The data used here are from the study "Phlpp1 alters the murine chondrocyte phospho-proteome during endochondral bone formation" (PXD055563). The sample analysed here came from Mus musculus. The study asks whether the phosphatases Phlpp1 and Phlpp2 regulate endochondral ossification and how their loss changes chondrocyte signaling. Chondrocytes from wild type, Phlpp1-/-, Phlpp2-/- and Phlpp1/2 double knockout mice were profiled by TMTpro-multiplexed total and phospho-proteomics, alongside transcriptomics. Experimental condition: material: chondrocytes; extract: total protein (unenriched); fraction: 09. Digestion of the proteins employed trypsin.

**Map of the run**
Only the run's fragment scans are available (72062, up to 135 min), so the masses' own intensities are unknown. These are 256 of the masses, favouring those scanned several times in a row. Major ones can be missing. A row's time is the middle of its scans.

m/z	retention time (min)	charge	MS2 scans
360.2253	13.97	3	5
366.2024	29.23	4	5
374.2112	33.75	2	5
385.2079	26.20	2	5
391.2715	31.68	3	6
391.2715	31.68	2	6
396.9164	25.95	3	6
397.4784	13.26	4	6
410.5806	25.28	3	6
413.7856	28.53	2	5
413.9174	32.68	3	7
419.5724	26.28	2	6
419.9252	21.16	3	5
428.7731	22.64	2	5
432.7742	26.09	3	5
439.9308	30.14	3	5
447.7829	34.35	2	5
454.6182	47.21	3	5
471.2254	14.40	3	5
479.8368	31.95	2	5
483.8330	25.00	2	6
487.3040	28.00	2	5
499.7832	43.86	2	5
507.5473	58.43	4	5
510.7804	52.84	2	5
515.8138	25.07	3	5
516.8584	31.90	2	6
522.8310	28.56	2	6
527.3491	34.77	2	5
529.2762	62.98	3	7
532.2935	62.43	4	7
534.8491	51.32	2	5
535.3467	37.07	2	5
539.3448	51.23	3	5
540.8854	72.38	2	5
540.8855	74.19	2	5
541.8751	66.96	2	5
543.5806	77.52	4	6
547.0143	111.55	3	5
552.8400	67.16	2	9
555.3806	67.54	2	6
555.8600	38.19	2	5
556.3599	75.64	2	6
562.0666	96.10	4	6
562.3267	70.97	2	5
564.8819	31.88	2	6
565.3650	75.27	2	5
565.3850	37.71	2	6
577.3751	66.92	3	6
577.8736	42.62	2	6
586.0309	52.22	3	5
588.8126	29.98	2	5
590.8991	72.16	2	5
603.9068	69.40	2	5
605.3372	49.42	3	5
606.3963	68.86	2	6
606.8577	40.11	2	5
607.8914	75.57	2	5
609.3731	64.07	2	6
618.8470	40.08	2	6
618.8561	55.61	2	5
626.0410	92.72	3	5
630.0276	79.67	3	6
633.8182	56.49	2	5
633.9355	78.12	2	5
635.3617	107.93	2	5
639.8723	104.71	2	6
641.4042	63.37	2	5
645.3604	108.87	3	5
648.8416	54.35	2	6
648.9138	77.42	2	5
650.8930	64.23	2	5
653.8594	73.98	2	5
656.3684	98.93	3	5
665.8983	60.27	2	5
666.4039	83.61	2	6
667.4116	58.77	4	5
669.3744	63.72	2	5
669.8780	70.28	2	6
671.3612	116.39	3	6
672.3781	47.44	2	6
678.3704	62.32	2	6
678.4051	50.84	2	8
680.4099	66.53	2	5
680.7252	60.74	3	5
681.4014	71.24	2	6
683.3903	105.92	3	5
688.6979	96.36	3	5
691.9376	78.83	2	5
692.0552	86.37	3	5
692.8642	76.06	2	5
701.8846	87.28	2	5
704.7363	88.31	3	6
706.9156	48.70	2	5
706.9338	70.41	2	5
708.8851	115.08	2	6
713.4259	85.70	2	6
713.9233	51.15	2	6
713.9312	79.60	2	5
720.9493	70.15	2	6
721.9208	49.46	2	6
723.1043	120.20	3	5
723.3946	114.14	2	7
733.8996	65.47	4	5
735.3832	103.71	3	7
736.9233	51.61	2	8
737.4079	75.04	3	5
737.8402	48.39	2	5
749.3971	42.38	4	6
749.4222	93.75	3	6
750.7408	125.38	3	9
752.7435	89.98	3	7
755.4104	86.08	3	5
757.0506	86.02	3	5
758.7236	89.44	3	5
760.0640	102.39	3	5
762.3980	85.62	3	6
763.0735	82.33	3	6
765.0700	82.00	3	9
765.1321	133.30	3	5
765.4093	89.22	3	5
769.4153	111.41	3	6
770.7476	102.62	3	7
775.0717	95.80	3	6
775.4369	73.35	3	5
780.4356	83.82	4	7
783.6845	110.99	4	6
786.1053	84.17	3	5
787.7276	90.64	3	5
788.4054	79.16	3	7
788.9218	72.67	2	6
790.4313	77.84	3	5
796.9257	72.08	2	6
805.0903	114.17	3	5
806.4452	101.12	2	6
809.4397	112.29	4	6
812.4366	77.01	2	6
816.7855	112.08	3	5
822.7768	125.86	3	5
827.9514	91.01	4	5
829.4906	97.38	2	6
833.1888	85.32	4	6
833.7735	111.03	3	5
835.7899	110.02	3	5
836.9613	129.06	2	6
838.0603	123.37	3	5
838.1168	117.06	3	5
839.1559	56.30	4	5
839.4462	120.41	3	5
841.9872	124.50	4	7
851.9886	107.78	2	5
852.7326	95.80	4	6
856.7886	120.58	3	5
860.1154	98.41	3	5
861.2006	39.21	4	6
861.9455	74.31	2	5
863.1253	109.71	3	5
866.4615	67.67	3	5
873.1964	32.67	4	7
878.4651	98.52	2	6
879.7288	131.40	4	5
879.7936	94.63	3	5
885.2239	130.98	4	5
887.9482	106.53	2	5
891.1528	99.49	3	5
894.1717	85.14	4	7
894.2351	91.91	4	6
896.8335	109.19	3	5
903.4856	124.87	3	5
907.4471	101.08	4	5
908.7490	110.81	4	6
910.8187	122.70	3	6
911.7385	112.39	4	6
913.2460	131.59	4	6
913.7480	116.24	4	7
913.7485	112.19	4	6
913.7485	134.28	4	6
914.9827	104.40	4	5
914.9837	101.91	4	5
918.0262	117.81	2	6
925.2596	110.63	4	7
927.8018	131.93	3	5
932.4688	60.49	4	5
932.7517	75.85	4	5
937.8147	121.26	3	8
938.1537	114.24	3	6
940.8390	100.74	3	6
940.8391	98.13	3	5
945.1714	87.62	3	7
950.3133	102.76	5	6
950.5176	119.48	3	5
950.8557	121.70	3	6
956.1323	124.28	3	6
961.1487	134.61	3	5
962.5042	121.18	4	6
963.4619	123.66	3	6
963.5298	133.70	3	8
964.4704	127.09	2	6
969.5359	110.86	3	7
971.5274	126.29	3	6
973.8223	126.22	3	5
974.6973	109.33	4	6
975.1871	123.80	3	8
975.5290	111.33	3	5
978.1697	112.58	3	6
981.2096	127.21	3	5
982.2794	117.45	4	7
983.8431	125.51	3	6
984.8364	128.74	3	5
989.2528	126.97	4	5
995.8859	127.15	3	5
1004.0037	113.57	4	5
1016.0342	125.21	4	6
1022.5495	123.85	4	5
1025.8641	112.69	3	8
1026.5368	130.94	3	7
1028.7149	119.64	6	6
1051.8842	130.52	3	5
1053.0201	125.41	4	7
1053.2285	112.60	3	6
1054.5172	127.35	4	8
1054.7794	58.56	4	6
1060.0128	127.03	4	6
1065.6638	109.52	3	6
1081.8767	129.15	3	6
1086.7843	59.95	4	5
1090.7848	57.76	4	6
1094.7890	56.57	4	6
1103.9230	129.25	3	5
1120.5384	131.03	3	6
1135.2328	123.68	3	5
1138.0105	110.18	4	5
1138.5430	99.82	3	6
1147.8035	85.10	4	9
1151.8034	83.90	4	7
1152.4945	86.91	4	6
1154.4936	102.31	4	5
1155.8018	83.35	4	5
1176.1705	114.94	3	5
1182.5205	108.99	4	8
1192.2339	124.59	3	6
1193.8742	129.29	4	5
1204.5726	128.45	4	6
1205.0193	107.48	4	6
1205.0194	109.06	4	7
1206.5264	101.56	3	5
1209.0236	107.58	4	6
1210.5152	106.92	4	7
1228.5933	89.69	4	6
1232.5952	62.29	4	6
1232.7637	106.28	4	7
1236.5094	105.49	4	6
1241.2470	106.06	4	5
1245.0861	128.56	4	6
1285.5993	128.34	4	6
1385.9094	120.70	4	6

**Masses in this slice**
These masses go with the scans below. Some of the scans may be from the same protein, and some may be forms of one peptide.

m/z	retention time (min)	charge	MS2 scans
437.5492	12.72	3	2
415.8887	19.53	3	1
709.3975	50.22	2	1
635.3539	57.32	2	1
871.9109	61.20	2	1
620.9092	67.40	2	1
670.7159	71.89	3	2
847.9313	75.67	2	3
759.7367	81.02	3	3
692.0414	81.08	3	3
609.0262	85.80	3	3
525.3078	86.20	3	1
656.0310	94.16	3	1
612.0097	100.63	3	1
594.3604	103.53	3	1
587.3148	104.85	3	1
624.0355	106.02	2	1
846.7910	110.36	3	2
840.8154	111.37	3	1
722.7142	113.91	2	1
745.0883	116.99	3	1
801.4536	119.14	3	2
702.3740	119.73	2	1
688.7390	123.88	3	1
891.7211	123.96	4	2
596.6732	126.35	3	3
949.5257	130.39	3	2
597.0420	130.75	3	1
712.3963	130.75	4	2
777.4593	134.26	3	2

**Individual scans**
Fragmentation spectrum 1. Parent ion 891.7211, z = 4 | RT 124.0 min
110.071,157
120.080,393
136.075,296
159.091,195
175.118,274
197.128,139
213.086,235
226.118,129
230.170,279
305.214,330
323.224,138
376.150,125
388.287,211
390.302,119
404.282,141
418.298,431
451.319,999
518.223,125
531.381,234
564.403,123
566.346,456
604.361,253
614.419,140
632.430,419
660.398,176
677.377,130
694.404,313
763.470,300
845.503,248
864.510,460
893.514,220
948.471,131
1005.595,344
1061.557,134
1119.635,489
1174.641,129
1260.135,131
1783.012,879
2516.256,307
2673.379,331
Assignment: [TMTpro]-LLTMEINPDYAAITQQM[Oxidation]LDFAGLQDK[TMTpro]
ID confidence: 90%
Competing matches: none
Source protein: Catechol O-methyltransferase (Comt, O88587)
Annotated peaks: y1 451.32, y2 566.35, y3 694.40, y5 864.51, b1 418.30, b2 531.38, b3 632.43, b4 763.47, b6 1005.60, b7 1119.64, y3-NH3 677.38, b3-H2O 614.42, a1 390.30, int PD 213.09, int PDY 376.15, int PDYAA 518.22, Imm-F 120.08, Imm-Y 136.08, tag ion 305.21

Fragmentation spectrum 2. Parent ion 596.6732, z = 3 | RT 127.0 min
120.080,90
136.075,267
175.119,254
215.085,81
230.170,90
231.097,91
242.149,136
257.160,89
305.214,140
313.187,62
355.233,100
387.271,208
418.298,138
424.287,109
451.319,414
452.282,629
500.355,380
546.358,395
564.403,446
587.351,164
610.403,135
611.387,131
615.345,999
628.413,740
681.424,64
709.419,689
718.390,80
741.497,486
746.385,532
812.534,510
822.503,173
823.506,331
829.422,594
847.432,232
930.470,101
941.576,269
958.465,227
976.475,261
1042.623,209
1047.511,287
Assignment: [TMTpro]-FYMTEAIQLIVR
ID confidence: 99%
Competing matches: none
Source protein: Phosphoglucomutase-1 (Pgm1, Q9D0F9)
Annotated peaks: y1 175.12, y3 387.27, y4 500.36, y5 628.41, y6 741.50, y7 812.53, y8 941.58, y9 1042.62, b1 452.28, b2 615.35, b3 746.39, b4 847.43, b5 976.48, b6 1047.51, y2-NH3 257.16, y5-NH3 611.39, b4-H2O 829.42, b5-H2O 958.47, a1 424.29, a2 587.35, a3 718.39, int TE 231.10, int IQ 242.15, int AIQ 313.19, int IQL 355.23, Imm-F 120.08, Imm-Y 136.08, tag ion 305.21

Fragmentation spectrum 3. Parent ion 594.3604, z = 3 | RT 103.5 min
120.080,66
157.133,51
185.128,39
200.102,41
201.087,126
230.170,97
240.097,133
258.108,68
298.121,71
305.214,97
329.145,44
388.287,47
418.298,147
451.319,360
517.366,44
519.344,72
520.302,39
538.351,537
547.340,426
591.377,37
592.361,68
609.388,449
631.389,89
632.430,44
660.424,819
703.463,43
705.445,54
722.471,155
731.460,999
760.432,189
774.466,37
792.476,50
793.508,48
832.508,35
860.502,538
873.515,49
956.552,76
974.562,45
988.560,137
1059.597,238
Assignment: [TMTpro]-LELAEQALASK[TMTpro]
ID confidence: 99%
Competing matches: none
Source protein: Optineurin (Optn, Q8K3K8)
Annotated peaks: y1 451.32, y2 538.35, y3 609.39, y4 722.47, y5 793.51, b1 418.30, b2 547.34, b3 660.42, b4 731.46, b5 860.50, b6 988.56, b7 1059.60, y3-H2O 591.38, y3-NH3 592.36, y4-NH3 705.45, a2 519.34, a3 632.43, a4 703.46, a5 832.51, int LA-CO 157.13, int LA 185.13, int QA 200.10, int AE 201.09, int EQ-H2O 240.10, int EQ 258.11, int AEQ 329.15, tag ion 305.21

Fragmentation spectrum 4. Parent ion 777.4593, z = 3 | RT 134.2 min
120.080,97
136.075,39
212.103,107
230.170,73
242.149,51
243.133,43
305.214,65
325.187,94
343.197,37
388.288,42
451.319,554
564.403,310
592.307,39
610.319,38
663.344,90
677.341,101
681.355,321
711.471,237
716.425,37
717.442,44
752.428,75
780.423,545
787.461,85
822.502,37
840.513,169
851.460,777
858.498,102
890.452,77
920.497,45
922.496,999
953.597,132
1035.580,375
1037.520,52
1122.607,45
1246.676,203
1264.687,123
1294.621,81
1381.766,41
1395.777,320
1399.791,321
Assignment: [TMTpro]-M[Oxidation]ASAVAAIQTLLEFLK[TMTpro]
ID confidence: 99%
Competing matches: none
Source protein: Translation initiation factor eIF2B subunit alpha (Eif2b1, Q99LC8)
Annotated peaks: y1 451.32, y2 564.40, y3 711.47, y4 840.51, y5 953.60, b3 610.32, b4 681.36, b5 780.42, b6 851.46, b7 922.50, b8 1035.58, b10 1264.69, y4-H2O 822.50, b3-H2O 592.31, b4-H2O 663.34, b5-CH4SO 716.43, b6-CH4SO 787.46, b7-CH4SO 858.50, b10-H2O 1246.68, a5 752.43, int IQ 242.15, int LE 243.13, int IQT-H2O 325.19, int IQT 343.20, Imm-F 120.08, tag ion 305.21

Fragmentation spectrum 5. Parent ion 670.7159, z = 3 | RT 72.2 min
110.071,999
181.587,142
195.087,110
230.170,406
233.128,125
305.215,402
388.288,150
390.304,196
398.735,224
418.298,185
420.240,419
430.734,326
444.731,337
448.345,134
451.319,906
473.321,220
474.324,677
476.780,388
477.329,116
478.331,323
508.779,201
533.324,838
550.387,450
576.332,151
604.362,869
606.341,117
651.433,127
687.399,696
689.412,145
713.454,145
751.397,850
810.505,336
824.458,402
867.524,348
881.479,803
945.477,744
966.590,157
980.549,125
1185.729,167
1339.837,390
Assignment: [TMTpro]-IDAM[Oxidation]HGVVGPYVK[TMTpro]
ID confidence: 99%
Competing matches: none
Source protein: Phosphoglucomutase-1 (Pgm1, Q9D0F9)
Annotated peaks: y1 451.32, y2 550.39, y3 713.45, y4 810.51, y5 867.52, y6 966.59, b1 418.30, b2 533.32, b3 604.36, b4 751.40, b5 2+ 444.73, b6 945.48, b4-CH4SO 687.40, b5-CH4SO 824.46, b6-CH4SO 881.48, b7-CH4SO 980.55, a1 390.30, int HG 195.09, Imm-H 110.07, tag ion 305.22

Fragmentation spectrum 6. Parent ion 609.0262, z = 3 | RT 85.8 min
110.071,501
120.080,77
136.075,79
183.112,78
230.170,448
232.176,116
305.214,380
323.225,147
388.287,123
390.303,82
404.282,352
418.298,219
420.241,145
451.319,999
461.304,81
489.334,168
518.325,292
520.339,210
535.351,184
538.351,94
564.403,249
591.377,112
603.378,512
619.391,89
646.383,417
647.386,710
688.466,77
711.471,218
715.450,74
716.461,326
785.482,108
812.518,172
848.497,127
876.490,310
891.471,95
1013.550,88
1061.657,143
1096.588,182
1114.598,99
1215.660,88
Assignment: [TMTpro]-IANLC[Carbamidomethyl]HTFIK[TMTpro]
ID confidence: 99%
Competing matches: none
Source protein: Translation initiation factor eIF2B subunit alpha (Eif2b1, Q99LC8)
Annotated peaks: y1 451.32, y2 564.40, y3 711.47, y4 812.52, b1 418.30, b2 489.33, b3 603.38, b4 716.46, b5 876.49, b6 1013.55, b7 1114.60, b7-H2O 1096.59, a1 390.30, a4 688.47, a5 848.50, Imm-H 110.07, Imm-F 120.08, tag ion 305.21

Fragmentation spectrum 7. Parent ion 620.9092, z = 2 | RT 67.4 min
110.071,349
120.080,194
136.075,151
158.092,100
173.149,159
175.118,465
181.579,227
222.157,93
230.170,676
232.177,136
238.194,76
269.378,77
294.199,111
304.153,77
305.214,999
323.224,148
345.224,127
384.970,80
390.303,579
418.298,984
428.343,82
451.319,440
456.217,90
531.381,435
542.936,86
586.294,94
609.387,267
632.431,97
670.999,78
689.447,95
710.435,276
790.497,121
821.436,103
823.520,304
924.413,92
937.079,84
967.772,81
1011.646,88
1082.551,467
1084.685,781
Assignment: no confident match

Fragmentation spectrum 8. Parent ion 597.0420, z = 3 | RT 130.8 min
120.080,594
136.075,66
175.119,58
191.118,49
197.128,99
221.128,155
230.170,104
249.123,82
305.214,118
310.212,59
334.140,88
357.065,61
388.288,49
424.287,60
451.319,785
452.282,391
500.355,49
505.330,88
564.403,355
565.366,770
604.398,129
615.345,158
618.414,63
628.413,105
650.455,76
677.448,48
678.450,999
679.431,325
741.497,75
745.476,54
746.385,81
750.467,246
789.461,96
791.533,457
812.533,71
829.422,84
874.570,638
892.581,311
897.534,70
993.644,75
Assignment: [TMTpro]-FLLLTFADLK[TMTpro]
ID confidence: 99%
Competing matches: none
Source protein: Ubiquitin-like modifier-activating enzyme ATG7 (Atg7, Q9D906)
Annotated peaks: y1 451.32, y2 564.40, y3 679.43, y4 750.47, y5 897.53, b1 452.28, b2 565.37, b3 678.45, b4 791.53, b5 892.58, b5-H2O 874.57, a1 424.29, a3 650.46, int TF-CO 221.13, int TF 249.12, int FAD 334.14, Imm-F 120.08, tag ion 305.21

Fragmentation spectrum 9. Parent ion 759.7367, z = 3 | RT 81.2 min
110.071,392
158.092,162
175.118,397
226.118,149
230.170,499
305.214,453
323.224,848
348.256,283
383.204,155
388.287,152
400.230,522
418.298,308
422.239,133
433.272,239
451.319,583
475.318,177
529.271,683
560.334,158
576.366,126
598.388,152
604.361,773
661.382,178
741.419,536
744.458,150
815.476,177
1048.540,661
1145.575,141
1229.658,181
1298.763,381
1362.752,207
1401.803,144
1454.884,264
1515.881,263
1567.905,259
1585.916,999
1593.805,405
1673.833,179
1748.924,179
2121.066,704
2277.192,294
Assignment: [TMTpro]-GLEGPWERPPPLDEPQR
ID confidence: 90%
Competing matches: none
Source protein: Protein phosphatase 1 regulatory subunit 1B (Ppp1r1b, Q60829)
Annotated peaks: y1 175.12, y3 400.23, y4 529.27, y9 1048.54, y14 1673.83, b2 475.32, b3 604.36, b4 661.38, b8 1229.66, b13 1748.92, y1-NH3 158.09, y3-NH3 383.20, a3 576.37, precursor 2277.19, tag ion 305.21

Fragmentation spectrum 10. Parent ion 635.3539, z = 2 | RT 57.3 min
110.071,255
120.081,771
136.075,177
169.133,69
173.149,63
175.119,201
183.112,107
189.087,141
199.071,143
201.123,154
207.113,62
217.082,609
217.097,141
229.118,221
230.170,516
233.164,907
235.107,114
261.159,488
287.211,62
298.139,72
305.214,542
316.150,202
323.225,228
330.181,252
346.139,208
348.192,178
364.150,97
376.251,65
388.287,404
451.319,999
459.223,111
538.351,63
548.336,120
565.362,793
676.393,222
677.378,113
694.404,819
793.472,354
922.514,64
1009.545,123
Assignment: LFSEVENK[TMTpro]
ID confidence: 99%
Competing matches: none
Source protein: Insulin-degrading enzyme (Ide, Q9JHR7)
Annotated peaks: y1 451.32, y2 565.36, y3 694.40, y4 793.47, y5 922.51, y6 1009.55, b2 261.16, b3 348.19, y2-NH3 548.34, y3-H2O 676.39, y3-NH3 677.38, b3-H2O 330.18, b4-H2O 459.22, a2 233.16, int SE-CO 189.09, int SE-H2O 199.07, int EV-CO 201.12, int FS-CO 207.11, int SE 217.08, int FS-H2O 217.10, int EV 229.12, int FS 235.11, int SEV-H2O 298.14, int SEV 316.15, int FSE-H2O 346.14, int FSE 364.15, Imm-F 120.08, tag ion 305.21

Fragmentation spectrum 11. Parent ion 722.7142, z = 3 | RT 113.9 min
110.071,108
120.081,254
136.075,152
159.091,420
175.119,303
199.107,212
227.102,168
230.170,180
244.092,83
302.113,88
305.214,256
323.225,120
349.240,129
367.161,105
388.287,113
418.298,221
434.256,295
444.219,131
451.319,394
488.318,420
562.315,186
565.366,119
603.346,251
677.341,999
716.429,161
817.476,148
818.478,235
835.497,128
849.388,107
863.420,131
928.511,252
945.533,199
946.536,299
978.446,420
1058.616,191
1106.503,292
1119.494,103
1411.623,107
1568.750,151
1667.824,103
Assignment: [TMTpro]-EQDWDQIQTIDSLLR picked at isotope +2
ID confidence: 99%
Competing matches: none
Source protein: AMMECR1-like protein (Ammecr1l, Q8JZZ6)
Annotated peaks: y1 175.12, y4 488.32, y5 603.35, y6 716.43, y7 817.48, y8 945.53, y9 1058.62, b1 434.26, b2 562.32, b3 677.34, b4 863.42, b5 978.45, b6 1106.50, y8-NH3 928.51, int QD 244.09, int DW 302.11, Imm-W 159.09, tag ion 305.21, y7 isotope 818.48, y8 isotope 946.54

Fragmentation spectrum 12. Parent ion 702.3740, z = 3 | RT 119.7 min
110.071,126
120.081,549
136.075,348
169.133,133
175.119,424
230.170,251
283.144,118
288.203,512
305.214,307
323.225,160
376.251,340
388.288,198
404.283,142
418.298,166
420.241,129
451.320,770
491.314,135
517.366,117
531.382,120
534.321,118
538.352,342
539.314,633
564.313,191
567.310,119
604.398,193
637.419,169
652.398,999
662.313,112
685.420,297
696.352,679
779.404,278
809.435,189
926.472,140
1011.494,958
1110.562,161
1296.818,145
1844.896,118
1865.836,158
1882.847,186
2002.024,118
Assignment: [TMTpro]-DFELSDVFYFSK[TMTpro]
ID confidence: 99%
Competing matches: none
Source protein: Glycerol-3-phosphate acyltransferase 3 (Gpat3, Q8C0N2)
Annotated peaks: y1 451.32, y2 538.35, y3 685.42, b1 420.24, b2 567.31, b3 696.35, b4 809.44, b6 1011.49, b7 1110.56, a2 539.31, Imm-F 120.08, Imm-Y 136.08, tag ion 305.21

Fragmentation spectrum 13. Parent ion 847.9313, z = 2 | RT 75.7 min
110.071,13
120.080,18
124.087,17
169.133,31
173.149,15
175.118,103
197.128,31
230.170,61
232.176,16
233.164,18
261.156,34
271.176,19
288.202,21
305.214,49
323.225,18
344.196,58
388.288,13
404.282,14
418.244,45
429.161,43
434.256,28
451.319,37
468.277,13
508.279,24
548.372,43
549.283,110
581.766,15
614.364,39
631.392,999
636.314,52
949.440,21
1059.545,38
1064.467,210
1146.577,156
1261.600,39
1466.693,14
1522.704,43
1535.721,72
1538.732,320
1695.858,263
Assignment: [TMTpro]-EDSPSEDPVFLR
ID confidence: 99%
Competing matches: none
Source protein: cGMP-dependent protein kinase 1 (Prkg1, P0C605)
Annotated peaks: y1 175.12, y2 288.20, y5 631.39, y9 1059.55, y10 1146.58, y11 1261.60, b1 434.26, b2 549.28, b3 636.31, b6 949.44, b7 1064.47, y2-NH3 271.18, y3-NH3 418.24, y5-NH3 614.36, int PV-CO 169.13, int PV 197.13, int PVF 344.20, int PSED 429.16, Imm-F 120.08, tag ion 305.21

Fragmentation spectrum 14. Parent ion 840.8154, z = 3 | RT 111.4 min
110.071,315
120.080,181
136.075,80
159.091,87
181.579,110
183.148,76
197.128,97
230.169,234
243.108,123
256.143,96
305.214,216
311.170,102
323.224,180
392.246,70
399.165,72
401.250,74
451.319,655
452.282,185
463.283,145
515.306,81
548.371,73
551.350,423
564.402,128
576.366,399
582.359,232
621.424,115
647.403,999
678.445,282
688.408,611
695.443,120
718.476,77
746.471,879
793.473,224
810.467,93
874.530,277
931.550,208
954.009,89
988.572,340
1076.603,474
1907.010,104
Assignment: [TMTpro]-SAIAVQGGLTELPWDGGLK[TMTpro]
ID confidence: 99%
Competing matches: none
Source protein: Glycerol-3-phosphate acyltransferase 3 (Gpat3, Q8C0N2)
Annotated peaks: y1 451.32, y2 564.40, y3 621.42, y4 678.45, y5 793.47, y7 1076.60, b1 392.25, b2 463.28, b3 576.37, b4 647.40, b5 746.47, b6 874.53, b7 931.55, b8 988.57, a3 548.37, a5 718.48, int QGG 243.11, int PWD 399.17, Imm-W 159.09, tag ion 305.21

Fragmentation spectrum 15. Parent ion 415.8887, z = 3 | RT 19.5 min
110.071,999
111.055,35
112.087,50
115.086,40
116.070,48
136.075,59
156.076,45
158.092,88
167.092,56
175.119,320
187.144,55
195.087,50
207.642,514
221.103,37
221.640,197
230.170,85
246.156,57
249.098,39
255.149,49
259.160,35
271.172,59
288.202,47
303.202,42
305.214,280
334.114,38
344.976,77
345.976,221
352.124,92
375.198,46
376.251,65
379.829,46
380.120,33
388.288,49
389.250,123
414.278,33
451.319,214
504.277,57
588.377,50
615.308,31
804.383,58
Assignment: [TMTpro]-HGNEDTIR
ID confidence: 99%
Competing matches: none
Source protein: Pre-mRNA-splicing factor SYF1 (Xab2, Q9DCD2)
Annotated peaks: y1 175.12, y2 288.20, y3 389.25, y4 504.28, y7 804.38, b1 2+ 221.64, y1-NH3 158.09, y5-H2O 615.31, a1 414.28, Imm-H 110.07, Imm-R-NH3 112.09, tag ion 305.21

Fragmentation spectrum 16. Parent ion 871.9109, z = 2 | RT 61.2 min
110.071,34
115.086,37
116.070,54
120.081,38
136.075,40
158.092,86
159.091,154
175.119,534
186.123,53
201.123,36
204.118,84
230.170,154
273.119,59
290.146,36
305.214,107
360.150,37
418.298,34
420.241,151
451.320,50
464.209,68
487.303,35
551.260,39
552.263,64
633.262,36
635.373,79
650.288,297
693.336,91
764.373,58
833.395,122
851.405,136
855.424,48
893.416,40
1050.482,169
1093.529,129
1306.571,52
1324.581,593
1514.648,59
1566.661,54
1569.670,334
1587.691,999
Assignment: [TMTpro]-DGSEASLEWSSDR
ID confidence: 99%
Competing matches: none
Source protein: Laminin subunit gamma-1 (Lamc1, P02468)
Annotated peaks: y1 175.12, y2 290.15, y4 464.21, y5 650.29, y9 1050.48, b1 420.24, b4 693.34, b5 764.37, b6 851.41, b8 1093.53, y1-NH3 158.09, y2-NH3 273.12, y3-NH3 360.15, y5-NH3 633.26, b6-H2O 833.40, int SL 201.12, Imm-W 159.09, tag ion 305.21

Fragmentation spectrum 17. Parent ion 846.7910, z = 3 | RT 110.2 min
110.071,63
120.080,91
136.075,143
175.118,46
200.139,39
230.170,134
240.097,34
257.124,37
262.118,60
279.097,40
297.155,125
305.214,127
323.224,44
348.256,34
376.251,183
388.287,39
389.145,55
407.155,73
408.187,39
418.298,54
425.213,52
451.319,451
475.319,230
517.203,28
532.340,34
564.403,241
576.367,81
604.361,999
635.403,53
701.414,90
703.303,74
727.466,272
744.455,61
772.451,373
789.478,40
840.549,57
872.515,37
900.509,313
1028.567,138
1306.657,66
Assignment: [TMTpro]-AVEPAQQYDMFNIYIK[TMTpro]
ID confidence: 99%
Competing matches: none
Source protein: Pre-mRNA-splicing factor SYF1 (Xab2, Q9DCD2)
Annotated peaks: y1 451.32, y2 564.40, y3 727.47, y4 840.55, b1 376.25, b2 475.32, b3 604.36, b4 701.41, b5 772.45, b6 900.51, b7 1028.57, b9 1306.66, a1 348.26, a3 576.37, a5 744.46, a6 872.52, int QQ 257.12, int FN 262.12, int YD 279.10, int PAQ 297.16, int QYD 407.16, int PAQQ 425.21, int PAQQYD 703.30, Imm-F 120.08, Imm-Y 136.08, tag ion 305.21

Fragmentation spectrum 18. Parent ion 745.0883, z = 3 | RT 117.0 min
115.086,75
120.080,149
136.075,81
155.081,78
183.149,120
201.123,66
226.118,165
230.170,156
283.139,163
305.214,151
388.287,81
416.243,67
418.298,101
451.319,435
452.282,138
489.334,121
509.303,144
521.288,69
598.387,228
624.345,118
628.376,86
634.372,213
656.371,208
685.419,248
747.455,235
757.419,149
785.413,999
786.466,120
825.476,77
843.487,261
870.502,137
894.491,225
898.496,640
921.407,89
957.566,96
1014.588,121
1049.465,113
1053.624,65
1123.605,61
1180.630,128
Assignment: [TMTpro]-FGFELPQGPLGTSFK[TMTpro]
ID confidence: 99%
Competing matches: none
Source protein: Thioredoxin-interacting protein (Txnip, Q8BG60)
Annotated peaks: y1 451.32, y2 598.39, y3 685.42, y4 786.47, y5 843.49, y7 1053.62, b1 452.28, b2 509.30, b3 656.37, b4 785.41, b5 898.50, b7 1123.61, b8 1180.63, y5-H2O 825.48, a3 628.38, a4 757.42, a5 870.50, int GP 155.08, int PQ 226.12, int PQG 283.14, Imm-F 120.08, tag ion 305.21

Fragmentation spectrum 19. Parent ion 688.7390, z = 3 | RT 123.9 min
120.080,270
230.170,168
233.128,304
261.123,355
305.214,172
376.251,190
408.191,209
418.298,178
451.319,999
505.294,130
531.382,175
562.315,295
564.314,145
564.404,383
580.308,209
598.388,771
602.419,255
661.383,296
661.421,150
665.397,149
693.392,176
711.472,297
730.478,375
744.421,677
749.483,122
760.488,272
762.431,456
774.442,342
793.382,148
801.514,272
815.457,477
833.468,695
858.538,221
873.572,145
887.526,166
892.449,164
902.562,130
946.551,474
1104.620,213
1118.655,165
Assignment: [TMTpro]-AEGVTALPYFLFK[TMTpro]
ID confidence: 99%
Competing matches: none
Source protein: Ubiquitin-like modifier-activating enzyme ATG7 (Atg7, Q9D906)
Annotated peaks: y1 451.32, y2 598.39, y3 711.47, y4 858.54, y6 1118.66, b1 376.25, b2 505.29, b3 562.32, b4 661.38, b5 762.43, b6 833.47, b7 946.55, b5-H2O 744.42, b6-H2O 815.46, int PY-CO 233.13, int PY 261.12, int PYF 408.19, Imm-F 120.08, tag ion 305.21
Likely interfering peptide: [TMTpro]-ILAQATSDLVNAIK[TMTpro] [z=3] - b2 531.38, y2 564.40, b3 602.42, b4 730.48, y4 749.48, b5 801.51, b6 902.56, b8 1104.62

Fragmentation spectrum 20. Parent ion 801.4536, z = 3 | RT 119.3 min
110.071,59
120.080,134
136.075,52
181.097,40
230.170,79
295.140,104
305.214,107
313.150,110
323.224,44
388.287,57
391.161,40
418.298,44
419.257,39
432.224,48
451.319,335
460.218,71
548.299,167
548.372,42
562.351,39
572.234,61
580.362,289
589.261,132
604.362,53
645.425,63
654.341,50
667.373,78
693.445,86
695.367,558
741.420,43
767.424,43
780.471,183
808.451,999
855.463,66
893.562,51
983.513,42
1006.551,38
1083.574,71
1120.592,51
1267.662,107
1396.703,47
Assignment: [TMTpro]-NEFIPTNFEILSLEK[TMTpro]
ID confidence: 99%
Competing matches: none
Source protein: Insulin-degrading enzyme (Ide, Q9JHR7)
Annotated peaks: y1 451.32, y2 580.36, y3 693.45, y4 780.47, y5 893.56, b1 419.26, b2 548.30, b3 695.37, b4 808.45, b6 1006.55, b7 1120.59, b8 1267.66, b9 1396.70, y2-H2O 562.35, a3 667.37, int PTN-H2O 295.14, int PTN 313.15, int NFE 391.16, int PTNF 460.22, int PTNFE 589.26, Imm-F 120.08, tag ion 305.21

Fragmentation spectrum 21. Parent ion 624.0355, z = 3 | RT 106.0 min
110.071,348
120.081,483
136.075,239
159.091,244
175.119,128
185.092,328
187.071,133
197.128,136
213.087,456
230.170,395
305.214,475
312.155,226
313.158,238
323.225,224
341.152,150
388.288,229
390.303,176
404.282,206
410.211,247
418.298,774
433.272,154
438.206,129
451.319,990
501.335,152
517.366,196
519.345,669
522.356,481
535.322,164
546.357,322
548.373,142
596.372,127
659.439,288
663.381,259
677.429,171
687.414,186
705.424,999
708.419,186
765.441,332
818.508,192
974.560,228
Assignment: [TMTpro]-ITWISSLGGEAK[TMTpro]
ID confidence: 99%
Competing matches: none
Source protein: Nectin-2 (Nectin2, P32507)
Annotated peaks: y1 451.32, y2 522.36, y4 708.42, y5 765.44, b1 418.30, b2 519.35, b3 705.42, b4 818.51, b2-H2O 501.34, b3-H2O 687.41, b6-H2O 974.56, a1 390.30, a3 677.43, int GE 187.07, Imm-W 159.09, tag ion 305.21

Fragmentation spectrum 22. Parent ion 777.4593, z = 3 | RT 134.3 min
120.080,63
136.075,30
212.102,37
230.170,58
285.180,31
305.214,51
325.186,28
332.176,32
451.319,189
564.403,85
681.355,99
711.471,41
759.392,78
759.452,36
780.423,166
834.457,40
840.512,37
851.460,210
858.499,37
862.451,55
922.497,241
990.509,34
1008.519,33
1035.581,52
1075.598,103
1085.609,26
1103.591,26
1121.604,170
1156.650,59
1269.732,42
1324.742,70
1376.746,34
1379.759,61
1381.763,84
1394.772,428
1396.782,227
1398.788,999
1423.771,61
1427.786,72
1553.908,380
Same precursor as scan 4 and at about the same time. The peaks in common include that scan's b5, b6, b7, b8, y1, y2, y3 and y4.
Assignment: [TMTpro]-M[Oxidation]ASAVAAIQTLLEFLK[TMTpro]
ID confidence: 99%
Competing matches: none
Source protein: Translation initiation factor eIF2B subunit alpha (Eif2b1, Q99LC8)
Annotated peaks: y1 451.32, y2 564.40, y3 711.47, y4 840.51, b4 681.36, b5 780.42, b6 851.46, b7 922.50, b8 1035.58, b7-CH4SO 858.50, Imm-F 120.08, tag ion 305.21

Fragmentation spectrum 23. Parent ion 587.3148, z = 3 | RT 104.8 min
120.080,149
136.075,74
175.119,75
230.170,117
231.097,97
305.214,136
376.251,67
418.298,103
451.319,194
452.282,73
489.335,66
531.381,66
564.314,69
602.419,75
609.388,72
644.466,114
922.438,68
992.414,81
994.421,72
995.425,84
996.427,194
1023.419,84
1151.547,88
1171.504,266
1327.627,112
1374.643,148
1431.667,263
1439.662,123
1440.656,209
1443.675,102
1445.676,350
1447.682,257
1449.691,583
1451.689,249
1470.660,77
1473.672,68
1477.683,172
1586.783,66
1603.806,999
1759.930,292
Assignment: [TMTpro]-FFGNLMDASK[TMTpro] and a sodium ion in place of a proton (+21.982 Da), position not fixed by the fragments
ID confidence: 25%
Competing matches: none
Source protein: Phosphoglucomutase-1 (Pgm1, Q9D0F9), if the peptide is right
Annotated peaks: y1 451.32, y3 609.39, b1 452.28, b7 1151.55, precursor 1759.93, Imm-F 120.08, tag ion 305.21

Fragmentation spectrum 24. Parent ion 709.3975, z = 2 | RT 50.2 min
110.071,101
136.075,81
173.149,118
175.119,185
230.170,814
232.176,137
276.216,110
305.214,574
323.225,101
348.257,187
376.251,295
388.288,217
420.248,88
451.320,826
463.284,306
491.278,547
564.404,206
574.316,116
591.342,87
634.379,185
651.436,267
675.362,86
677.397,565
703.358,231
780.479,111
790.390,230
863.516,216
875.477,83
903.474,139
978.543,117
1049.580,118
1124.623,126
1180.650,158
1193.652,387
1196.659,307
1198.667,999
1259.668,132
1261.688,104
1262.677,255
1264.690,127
Assignment: [TMTpro]-ADM[Oxidation]ESLK[TMTpro]
ID confidence: 99%
Competing matches: none
Source protein: Matrilin-3 (Matn3, O35701)
Annotated peaks: y1 451.32, y2 564.40, y3 651.44, y4 780.48, b1 376.25, b2 491.28, y5-CH4SO 863.52, y6-CH4SO 978.54, b3-CH4SO 574.32, b4-CH4SO 703.36, b5-CH4SO 790.39, b6-CH4SO 903.47, a1 348.26, a2 463.28, precursor-CH4SO 2+ 677.40, tag ion 305.21

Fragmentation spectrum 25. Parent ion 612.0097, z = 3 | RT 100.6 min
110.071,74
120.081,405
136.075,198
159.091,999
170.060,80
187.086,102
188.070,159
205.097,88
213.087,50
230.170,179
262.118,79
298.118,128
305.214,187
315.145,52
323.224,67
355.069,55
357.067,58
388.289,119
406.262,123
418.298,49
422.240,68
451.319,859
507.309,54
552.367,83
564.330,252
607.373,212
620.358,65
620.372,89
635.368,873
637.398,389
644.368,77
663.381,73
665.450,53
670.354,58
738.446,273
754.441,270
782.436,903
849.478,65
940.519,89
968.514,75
Assignment: [TMTpro]-TTGAFWQTWK[TMTpro]
ID confidence: 99%
Competing matches: none
Source protein: Pre-mRNA-splicing factor SYF1 (Xab2, Q9DCD2)
Annotated peaks: y1 451.32, y2 637.40, y3 738.45, b1 406.26, b2 507.31, b3 564.33, b4 635.37, b5 782.44, b6 968.51, y2-NH3 620.37, y4-NH3 849.48, a4 607.37, a5 754.44, a6 940.52, int WQ 315.15, Imm-F 120.08, Imm-W 159.09, tag ion 305.21

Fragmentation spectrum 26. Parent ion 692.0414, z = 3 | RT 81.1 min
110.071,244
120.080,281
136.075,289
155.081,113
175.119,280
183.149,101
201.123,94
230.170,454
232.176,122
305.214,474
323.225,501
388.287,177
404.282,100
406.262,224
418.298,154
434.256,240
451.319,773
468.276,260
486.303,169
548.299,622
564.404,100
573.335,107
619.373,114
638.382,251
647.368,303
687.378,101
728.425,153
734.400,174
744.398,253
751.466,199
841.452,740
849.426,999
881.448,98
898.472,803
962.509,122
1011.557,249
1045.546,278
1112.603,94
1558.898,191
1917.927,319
Assignment: [TMTpro]-ENVSDLTLGPGNSPITR
ID confidence: 99%
Competing matches: none
Source protein: AMMECR1-like protein (Ammecr1l, Q8JZZ6)
Annotated peaks: y1 175.12, y4 486.30, y5 573.34, y6 687.38, y7 744.40, y8 841.45, y9 898.47, y10 1011.56, y11 1112.60, b1 434.26, b2 548.30, b3 647.37, b4 734.40, b5 849.43, b6 962.51, y9-NH3 881.45, b7-H2O 1045.55, a1 406.26, a3 619.37, int GP 155.08, tag ion 305.21

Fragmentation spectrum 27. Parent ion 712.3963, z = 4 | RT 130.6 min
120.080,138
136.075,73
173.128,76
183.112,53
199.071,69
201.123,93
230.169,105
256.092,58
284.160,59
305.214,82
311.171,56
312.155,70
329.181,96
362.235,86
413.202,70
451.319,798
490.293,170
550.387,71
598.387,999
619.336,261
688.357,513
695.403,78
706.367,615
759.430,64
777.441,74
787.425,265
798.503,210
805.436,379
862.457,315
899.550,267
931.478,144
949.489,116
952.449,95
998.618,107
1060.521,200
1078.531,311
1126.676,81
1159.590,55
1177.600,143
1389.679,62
Assignment: [TMTpro]-GQESVGSEVETLSIQVTSLFK[TMTpro]
ID confidence: 99%
Competing matches: none
Source protein: Optineurin (Optn, Q8K3K8)
Annotated peaks: y1 451.32, y2 598.39, y4 798.50, y5 899.55, y6 998.62, y7 1126.68, b1 362.24, b2 490.29, b3 619.34, b4 706.37, b5 805.44, b6 862.46, b7 949.49, b8 1078.53, b9 1177.60, b4-H2O 688.36, b5-H2O 787.43, b7-H2O 931.48, b8-H2O 1060.52, b9-H2O 1159.59, b11-H2O 1389.68, a5 777.44, int LS-CO 173.13, int LS-H2O 183.11, int LS 201.12, int SIQ-H2O 311.17, int SIQ 329.18, Imm-F 120.08, tag ion 305.21

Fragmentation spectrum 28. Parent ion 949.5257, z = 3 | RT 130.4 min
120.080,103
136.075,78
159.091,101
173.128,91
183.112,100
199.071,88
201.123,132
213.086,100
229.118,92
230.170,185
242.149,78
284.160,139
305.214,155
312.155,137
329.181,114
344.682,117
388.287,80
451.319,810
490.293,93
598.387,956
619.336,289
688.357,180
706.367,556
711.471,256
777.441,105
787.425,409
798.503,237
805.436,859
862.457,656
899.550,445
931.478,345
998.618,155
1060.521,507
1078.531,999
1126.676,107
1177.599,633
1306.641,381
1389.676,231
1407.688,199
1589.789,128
Same neutral mass as scan 27, at another charge and at about the same time. Recurring here: scan 27's b8, b9, y1, y2, y4, y5, y6 and y7.
Assignment: [TMTpro]-GQESVGSEVETLSIQVTSLFK[TMTpro]
ID confidence: 99%
Competing matches: none
Source protein: Optineurin (Optn, Q8K3K8)
Annotated peaks: y1 451.32, y2 598.39, y3 711.47, y4 798.50, y5 899.55, y6 998.62, y7 1126.68, b2 490.29, b3 619.34, b4 706.37, b5 805.44, b6 862.46, b8 1078.53, b9 1177.60, b10 1306.64, b11 1407.69, b4-H2O 688.36, b5-H2O 787.43, b7-H2O 931.48, b8-H2O 1060.52, b11-H2O 1389.68, b13-H2O 1589.79, a5 777.44, int LS-CO 173.13, int LS-H2O 183.11, int LS 201.12, int EV 229.12, int IQ 242.15, int SIQ 329.18, Imm-F 120.08, tag ion 305.21

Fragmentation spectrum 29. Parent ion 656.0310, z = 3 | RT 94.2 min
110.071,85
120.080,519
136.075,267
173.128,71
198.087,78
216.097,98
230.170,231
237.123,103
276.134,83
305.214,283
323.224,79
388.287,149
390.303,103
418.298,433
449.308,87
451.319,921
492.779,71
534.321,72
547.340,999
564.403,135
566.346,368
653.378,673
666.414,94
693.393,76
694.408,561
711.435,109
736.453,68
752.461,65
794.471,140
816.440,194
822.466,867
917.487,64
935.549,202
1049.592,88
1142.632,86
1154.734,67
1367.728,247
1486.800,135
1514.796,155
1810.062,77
Assignment: [TMTpro]-IEFQLNTYSDK[TMTpro]
ID confidence: 99%
Competing matches: none
Source protein: Matrilin-3 (Matn3, O35701)
Annotated peaks: y1 451.32, y2 566.35, y3 653.38, y4 816.44, y5 917.49, b1 418.30, b2 547.34, b3 694.41, b4 822.47, b5 935.55, b6 1049.59, a1 390.30, a3 666.41, a4 794.47, int NT-H2O 198.09, int NT 216.10, int FQ 276.13, Imm-F 120.08, Imm-Y 136.08, tag ion 305.21

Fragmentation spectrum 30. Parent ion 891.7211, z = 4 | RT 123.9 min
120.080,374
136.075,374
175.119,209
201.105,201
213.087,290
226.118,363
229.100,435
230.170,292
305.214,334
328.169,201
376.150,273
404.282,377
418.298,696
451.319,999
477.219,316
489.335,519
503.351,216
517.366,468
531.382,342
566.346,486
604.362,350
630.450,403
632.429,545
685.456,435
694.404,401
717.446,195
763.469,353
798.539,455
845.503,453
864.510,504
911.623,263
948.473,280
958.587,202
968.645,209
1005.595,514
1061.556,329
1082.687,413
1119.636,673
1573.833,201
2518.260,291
Same precursor as scan 1 and at about the same time. Shared peaks include scan 1's b3, b4, b6, b7, y1, y2, y3 and y5.
Assignment: [TMTpro]-LLTMEINPDYAAITQQM[Oxidation]LDFAGLQDK[TMTpro]
ID confidence: 90%
Competing matches: none
Source protein: Catechol O-methyltransferase (Comt, O88587)
Annotated peaks: y1 451.32, y2 566.35, y3 694.40, y5 864.51, b1 418.30, b2 531.38, b3 632.43, b4 763.47, b6 1005.60, b7 1119.64, int PD 213.09, int PDY 376.15, Imm-F 120.08, Imm-Y 136.08, tag ion 305.21

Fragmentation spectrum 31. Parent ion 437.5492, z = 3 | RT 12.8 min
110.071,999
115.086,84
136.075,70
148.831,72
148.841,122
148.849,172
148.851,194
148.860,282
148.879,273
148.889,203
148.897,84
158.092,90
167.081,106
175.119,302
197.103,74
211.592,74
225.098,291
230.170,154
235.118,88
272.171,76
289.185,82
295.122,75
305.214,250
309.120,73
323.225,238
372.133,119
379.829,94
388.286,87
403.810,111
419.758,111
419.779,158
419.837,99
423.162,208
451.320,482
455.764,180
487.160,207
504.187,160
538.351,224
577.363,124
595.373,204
Assignment: HSM[Oxidation]DQTGSK[TMTpro]
ID confidence: 98%
Competing matches: none
Source protein: Cytoskeleton-associated protein 5 (Ckap5, A2AGT5)
Annotated peaks: y1 451.32, y2 538.35, y3 595.37, b2 225.10, b3 372.13, b4 487.16, y3-H2O 577.36, y3-H2O 2+ 289.19, b4-CH4SO 423.16, a2 197.10, Imm-H 110.07, tag ion 305.21

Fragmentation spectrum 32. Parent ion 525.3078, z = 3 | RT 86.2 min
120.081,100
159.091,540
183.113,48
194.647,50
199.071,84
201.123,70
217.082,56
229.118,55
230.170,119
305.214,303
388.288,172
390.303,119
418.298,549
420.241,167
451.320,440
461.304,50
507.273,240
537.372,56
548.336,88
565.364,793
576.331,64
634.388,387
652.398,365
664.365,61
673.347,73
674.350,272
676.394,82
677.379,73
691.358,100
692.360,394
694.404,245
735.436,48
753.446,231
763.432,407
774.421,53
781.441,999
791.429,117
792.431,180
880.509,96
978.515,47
Compared with scan 10, the neutral mass is about 304.21 Da heavier. Shared peaks include scan 10's y1 and y3. Shifted by that mass: scan 10's b2 to 565.36, b3 to 652.40.
Assignment: [TMTpro]-LFSEVENK[TMTpro]
ID confidence: 99%
Competing matches: none
Source protein: Insulin-degrading enzyme (Ide, Q9JHR7)
Annotated peaks: y1 451.32, y3 694.40, b1 418.30, b2 565.36, b3 652.40, b4 781.44, b5 880.51, y2-NH3 548.34, y3-H2O 676.39, y3-NH3 677.38, b3-H2O 634.39, b4-H2O 763.43, a1 390.30, a2 537.37, a4 753.45, int SE-H2O 199.07, int EV-CO 201.12, int SE 217.08, int EV 229.12, Imm-F 120.08, tag ion 305.21

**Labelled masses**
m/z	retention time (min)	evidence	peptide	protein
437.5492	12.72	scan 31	HSM[Oxidation]DQTGSK[TMTpro]	Ckap5
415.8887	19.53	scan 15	[TMTpro]-HGNEDTIR	Xab2
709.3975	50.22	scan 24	[TMTpro]-ADM[Oxidation]ESLK[TMTpro]	Matn3
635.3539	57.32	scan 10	LFSEVENK[TMTpro]	Ide
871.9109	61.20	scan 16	[TMTpro]-DGSEASLEWSSDR	Lamc1
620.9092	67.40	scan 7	unlabelled	-
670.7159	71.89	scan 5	[TMTpro]-IDAM[Oxidation]HGVVGPYVK[TMTpro]	Pgm1
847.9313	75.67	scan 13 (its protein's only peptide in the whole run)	[TMTpro]-EDSPSEDPVFLR	Prkg1 (rests on one peptide)
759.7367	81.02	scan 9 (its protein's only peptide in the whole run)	[TMTpro]-GLEGPWERPPPLDEPQR	Ppp1r1b (rests on one peptide)
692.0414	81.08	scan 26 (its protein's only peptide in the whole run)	[TMTpro]-ENVSDLTLGPGNSPITR	Ammecr1l (rests on one peptide)
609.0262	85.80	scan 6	[TMTpro]-IANLC[Carbamidomethyl]HTFIK[TMTpro]	Eif2b1
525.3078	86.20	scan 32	[TMTpro]-LFSEVENK[TMTpro]	Ide
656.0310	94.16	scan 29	[TMTpro]-IEFQLNTYSDK[TMTpro]	Matn3
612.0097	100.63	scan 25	[TMTpro]-TTGAFWQTWK[TMTpro]	Xab2
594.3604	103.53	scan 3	[TMTpro]-LELAEQALASK[TMTpro]	Optn
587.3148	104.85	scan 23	[TMTpro]-FFGNLMDASK[TMTpro], carrying a sodium ion in place of a proton (+21.982 Da) at an undetermined site (only a guess)	Pgm1, if the peptide is right
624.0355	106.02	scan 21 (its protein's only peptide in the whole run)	[TMTpro]-ITWISSLGGEAK[TMTpro]	Nectin2 (rests on one peptide)
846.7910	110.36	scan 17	[TMTpro]-AVEPAQQYDMFNIYIK[TMTpro]	Xab2
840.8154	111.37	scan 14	[TMTpro]-SAIAVQGGLTELPWDGGLK[TMTpro]	Gpat3
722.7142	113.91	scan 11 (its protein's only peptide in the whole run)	[TMTpro]-EQDWDQIQTIDSLLR picked at isotope +2	Ammecr1l (rests on one peptide)
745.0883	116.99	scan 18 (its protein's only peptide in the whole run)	[TMTpro]-FGFELPQGPLGTSFK[TMTpro]	Txnip (rests on one peptide)
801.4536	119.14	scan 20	[TMTpro]-NEFIPTNFEILSLEK[TMTpro]	Ide
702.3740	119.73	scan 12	[TMTpro]-DFELSDVFYFSK[TMTpro]	Gpat3
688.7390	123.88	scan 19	[TMTpro]-AEGVTALPYFLFK[TMTpro]	Atg7
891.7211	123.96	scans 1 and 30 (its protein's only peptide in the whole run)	[TMTpro]-LLTMEINPDYAAITQQM[Oxidation]LDFAGLQDK[TMTpro]	Comt (rests on one peptide)
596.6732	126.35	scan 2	[TMTpro]-FYMTEAIQLIVR	Pgm1
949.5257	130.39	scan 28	[TMTpro]-GQESVGSEVETLSIQVTSLFK[TMTpro]	Optn
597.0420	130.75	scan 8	[TMTpro]-FLLLTFADLK[TMTpro]	Atg7
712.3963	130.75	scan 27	[TMTpro]-GQESVGSEVETLSIQVTSLFK[TMTpro]	Optn
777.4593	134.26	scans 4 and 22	[TMTpro]-M[Oxidation]ASAVAAIQTLLEFLK[TMTpro]	Eif2b1

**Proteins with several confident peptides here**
- Scans 2 and 5: 2 peptides of Phosphoglucomutase-1 (Pgm1, Q9D0F9). These scans cover residues 65-76 and 222-234 of its 562 residues. Scan 23 may belong here too.
- Scans 3, 27 and 28: 2 peptides of Optineurin (Optn, Q8K3K8). These scans cover residues 294-314 and 433-443 of its 584 residues.
- Scans 4, 6 and 22: 2 peptides of Translation initiation factor eIF2B subunit alpha (Eif2b1, Q99LC8). These scans cover residues 20-35 and 111-120 of its 305 residues.
- Scans 8 and 19: 2 peptides of Ubiquitin-like modifier-activating enzyme ATG7 (Atg7, Q9D906). These scans cover residues 127-136 and 186-198 of its 698 residues.
- Scans 10, 20 and 32: 2 peptides of Insulin-degrading enzyme (Ide, Q9JHR7). These scans cover residues 274-281 and 528-542 of its 1019 residues.
- Scans 11 and 26: 2 peptides of AMMECR1-like protein (Ammecr1l, Q8JZZ6). These scans cover residues 62-78 and 240-254 of its 310 residues.
- Scans 12 and 14: 2 peptides of Glycerol-3-phosphate acyltransferase 3 (Gpat3, Q8C0N2). These scans cover residues 90-101 and 389-407 of its 438 residues.
- Scans 15, 17 and 25: 3 peptides of Pre-mRNA-splicing factor SYF1 (Xab2, Q9DCD2). These scans cover residues 622-637, 699-708 and 714-721 of its 855 residues.
- Scans 24 and 29: 2 peptides of Matrilin-3 (Matn3, O35701). These scans cover residues 128-138 and 220-226 of its 481 residues.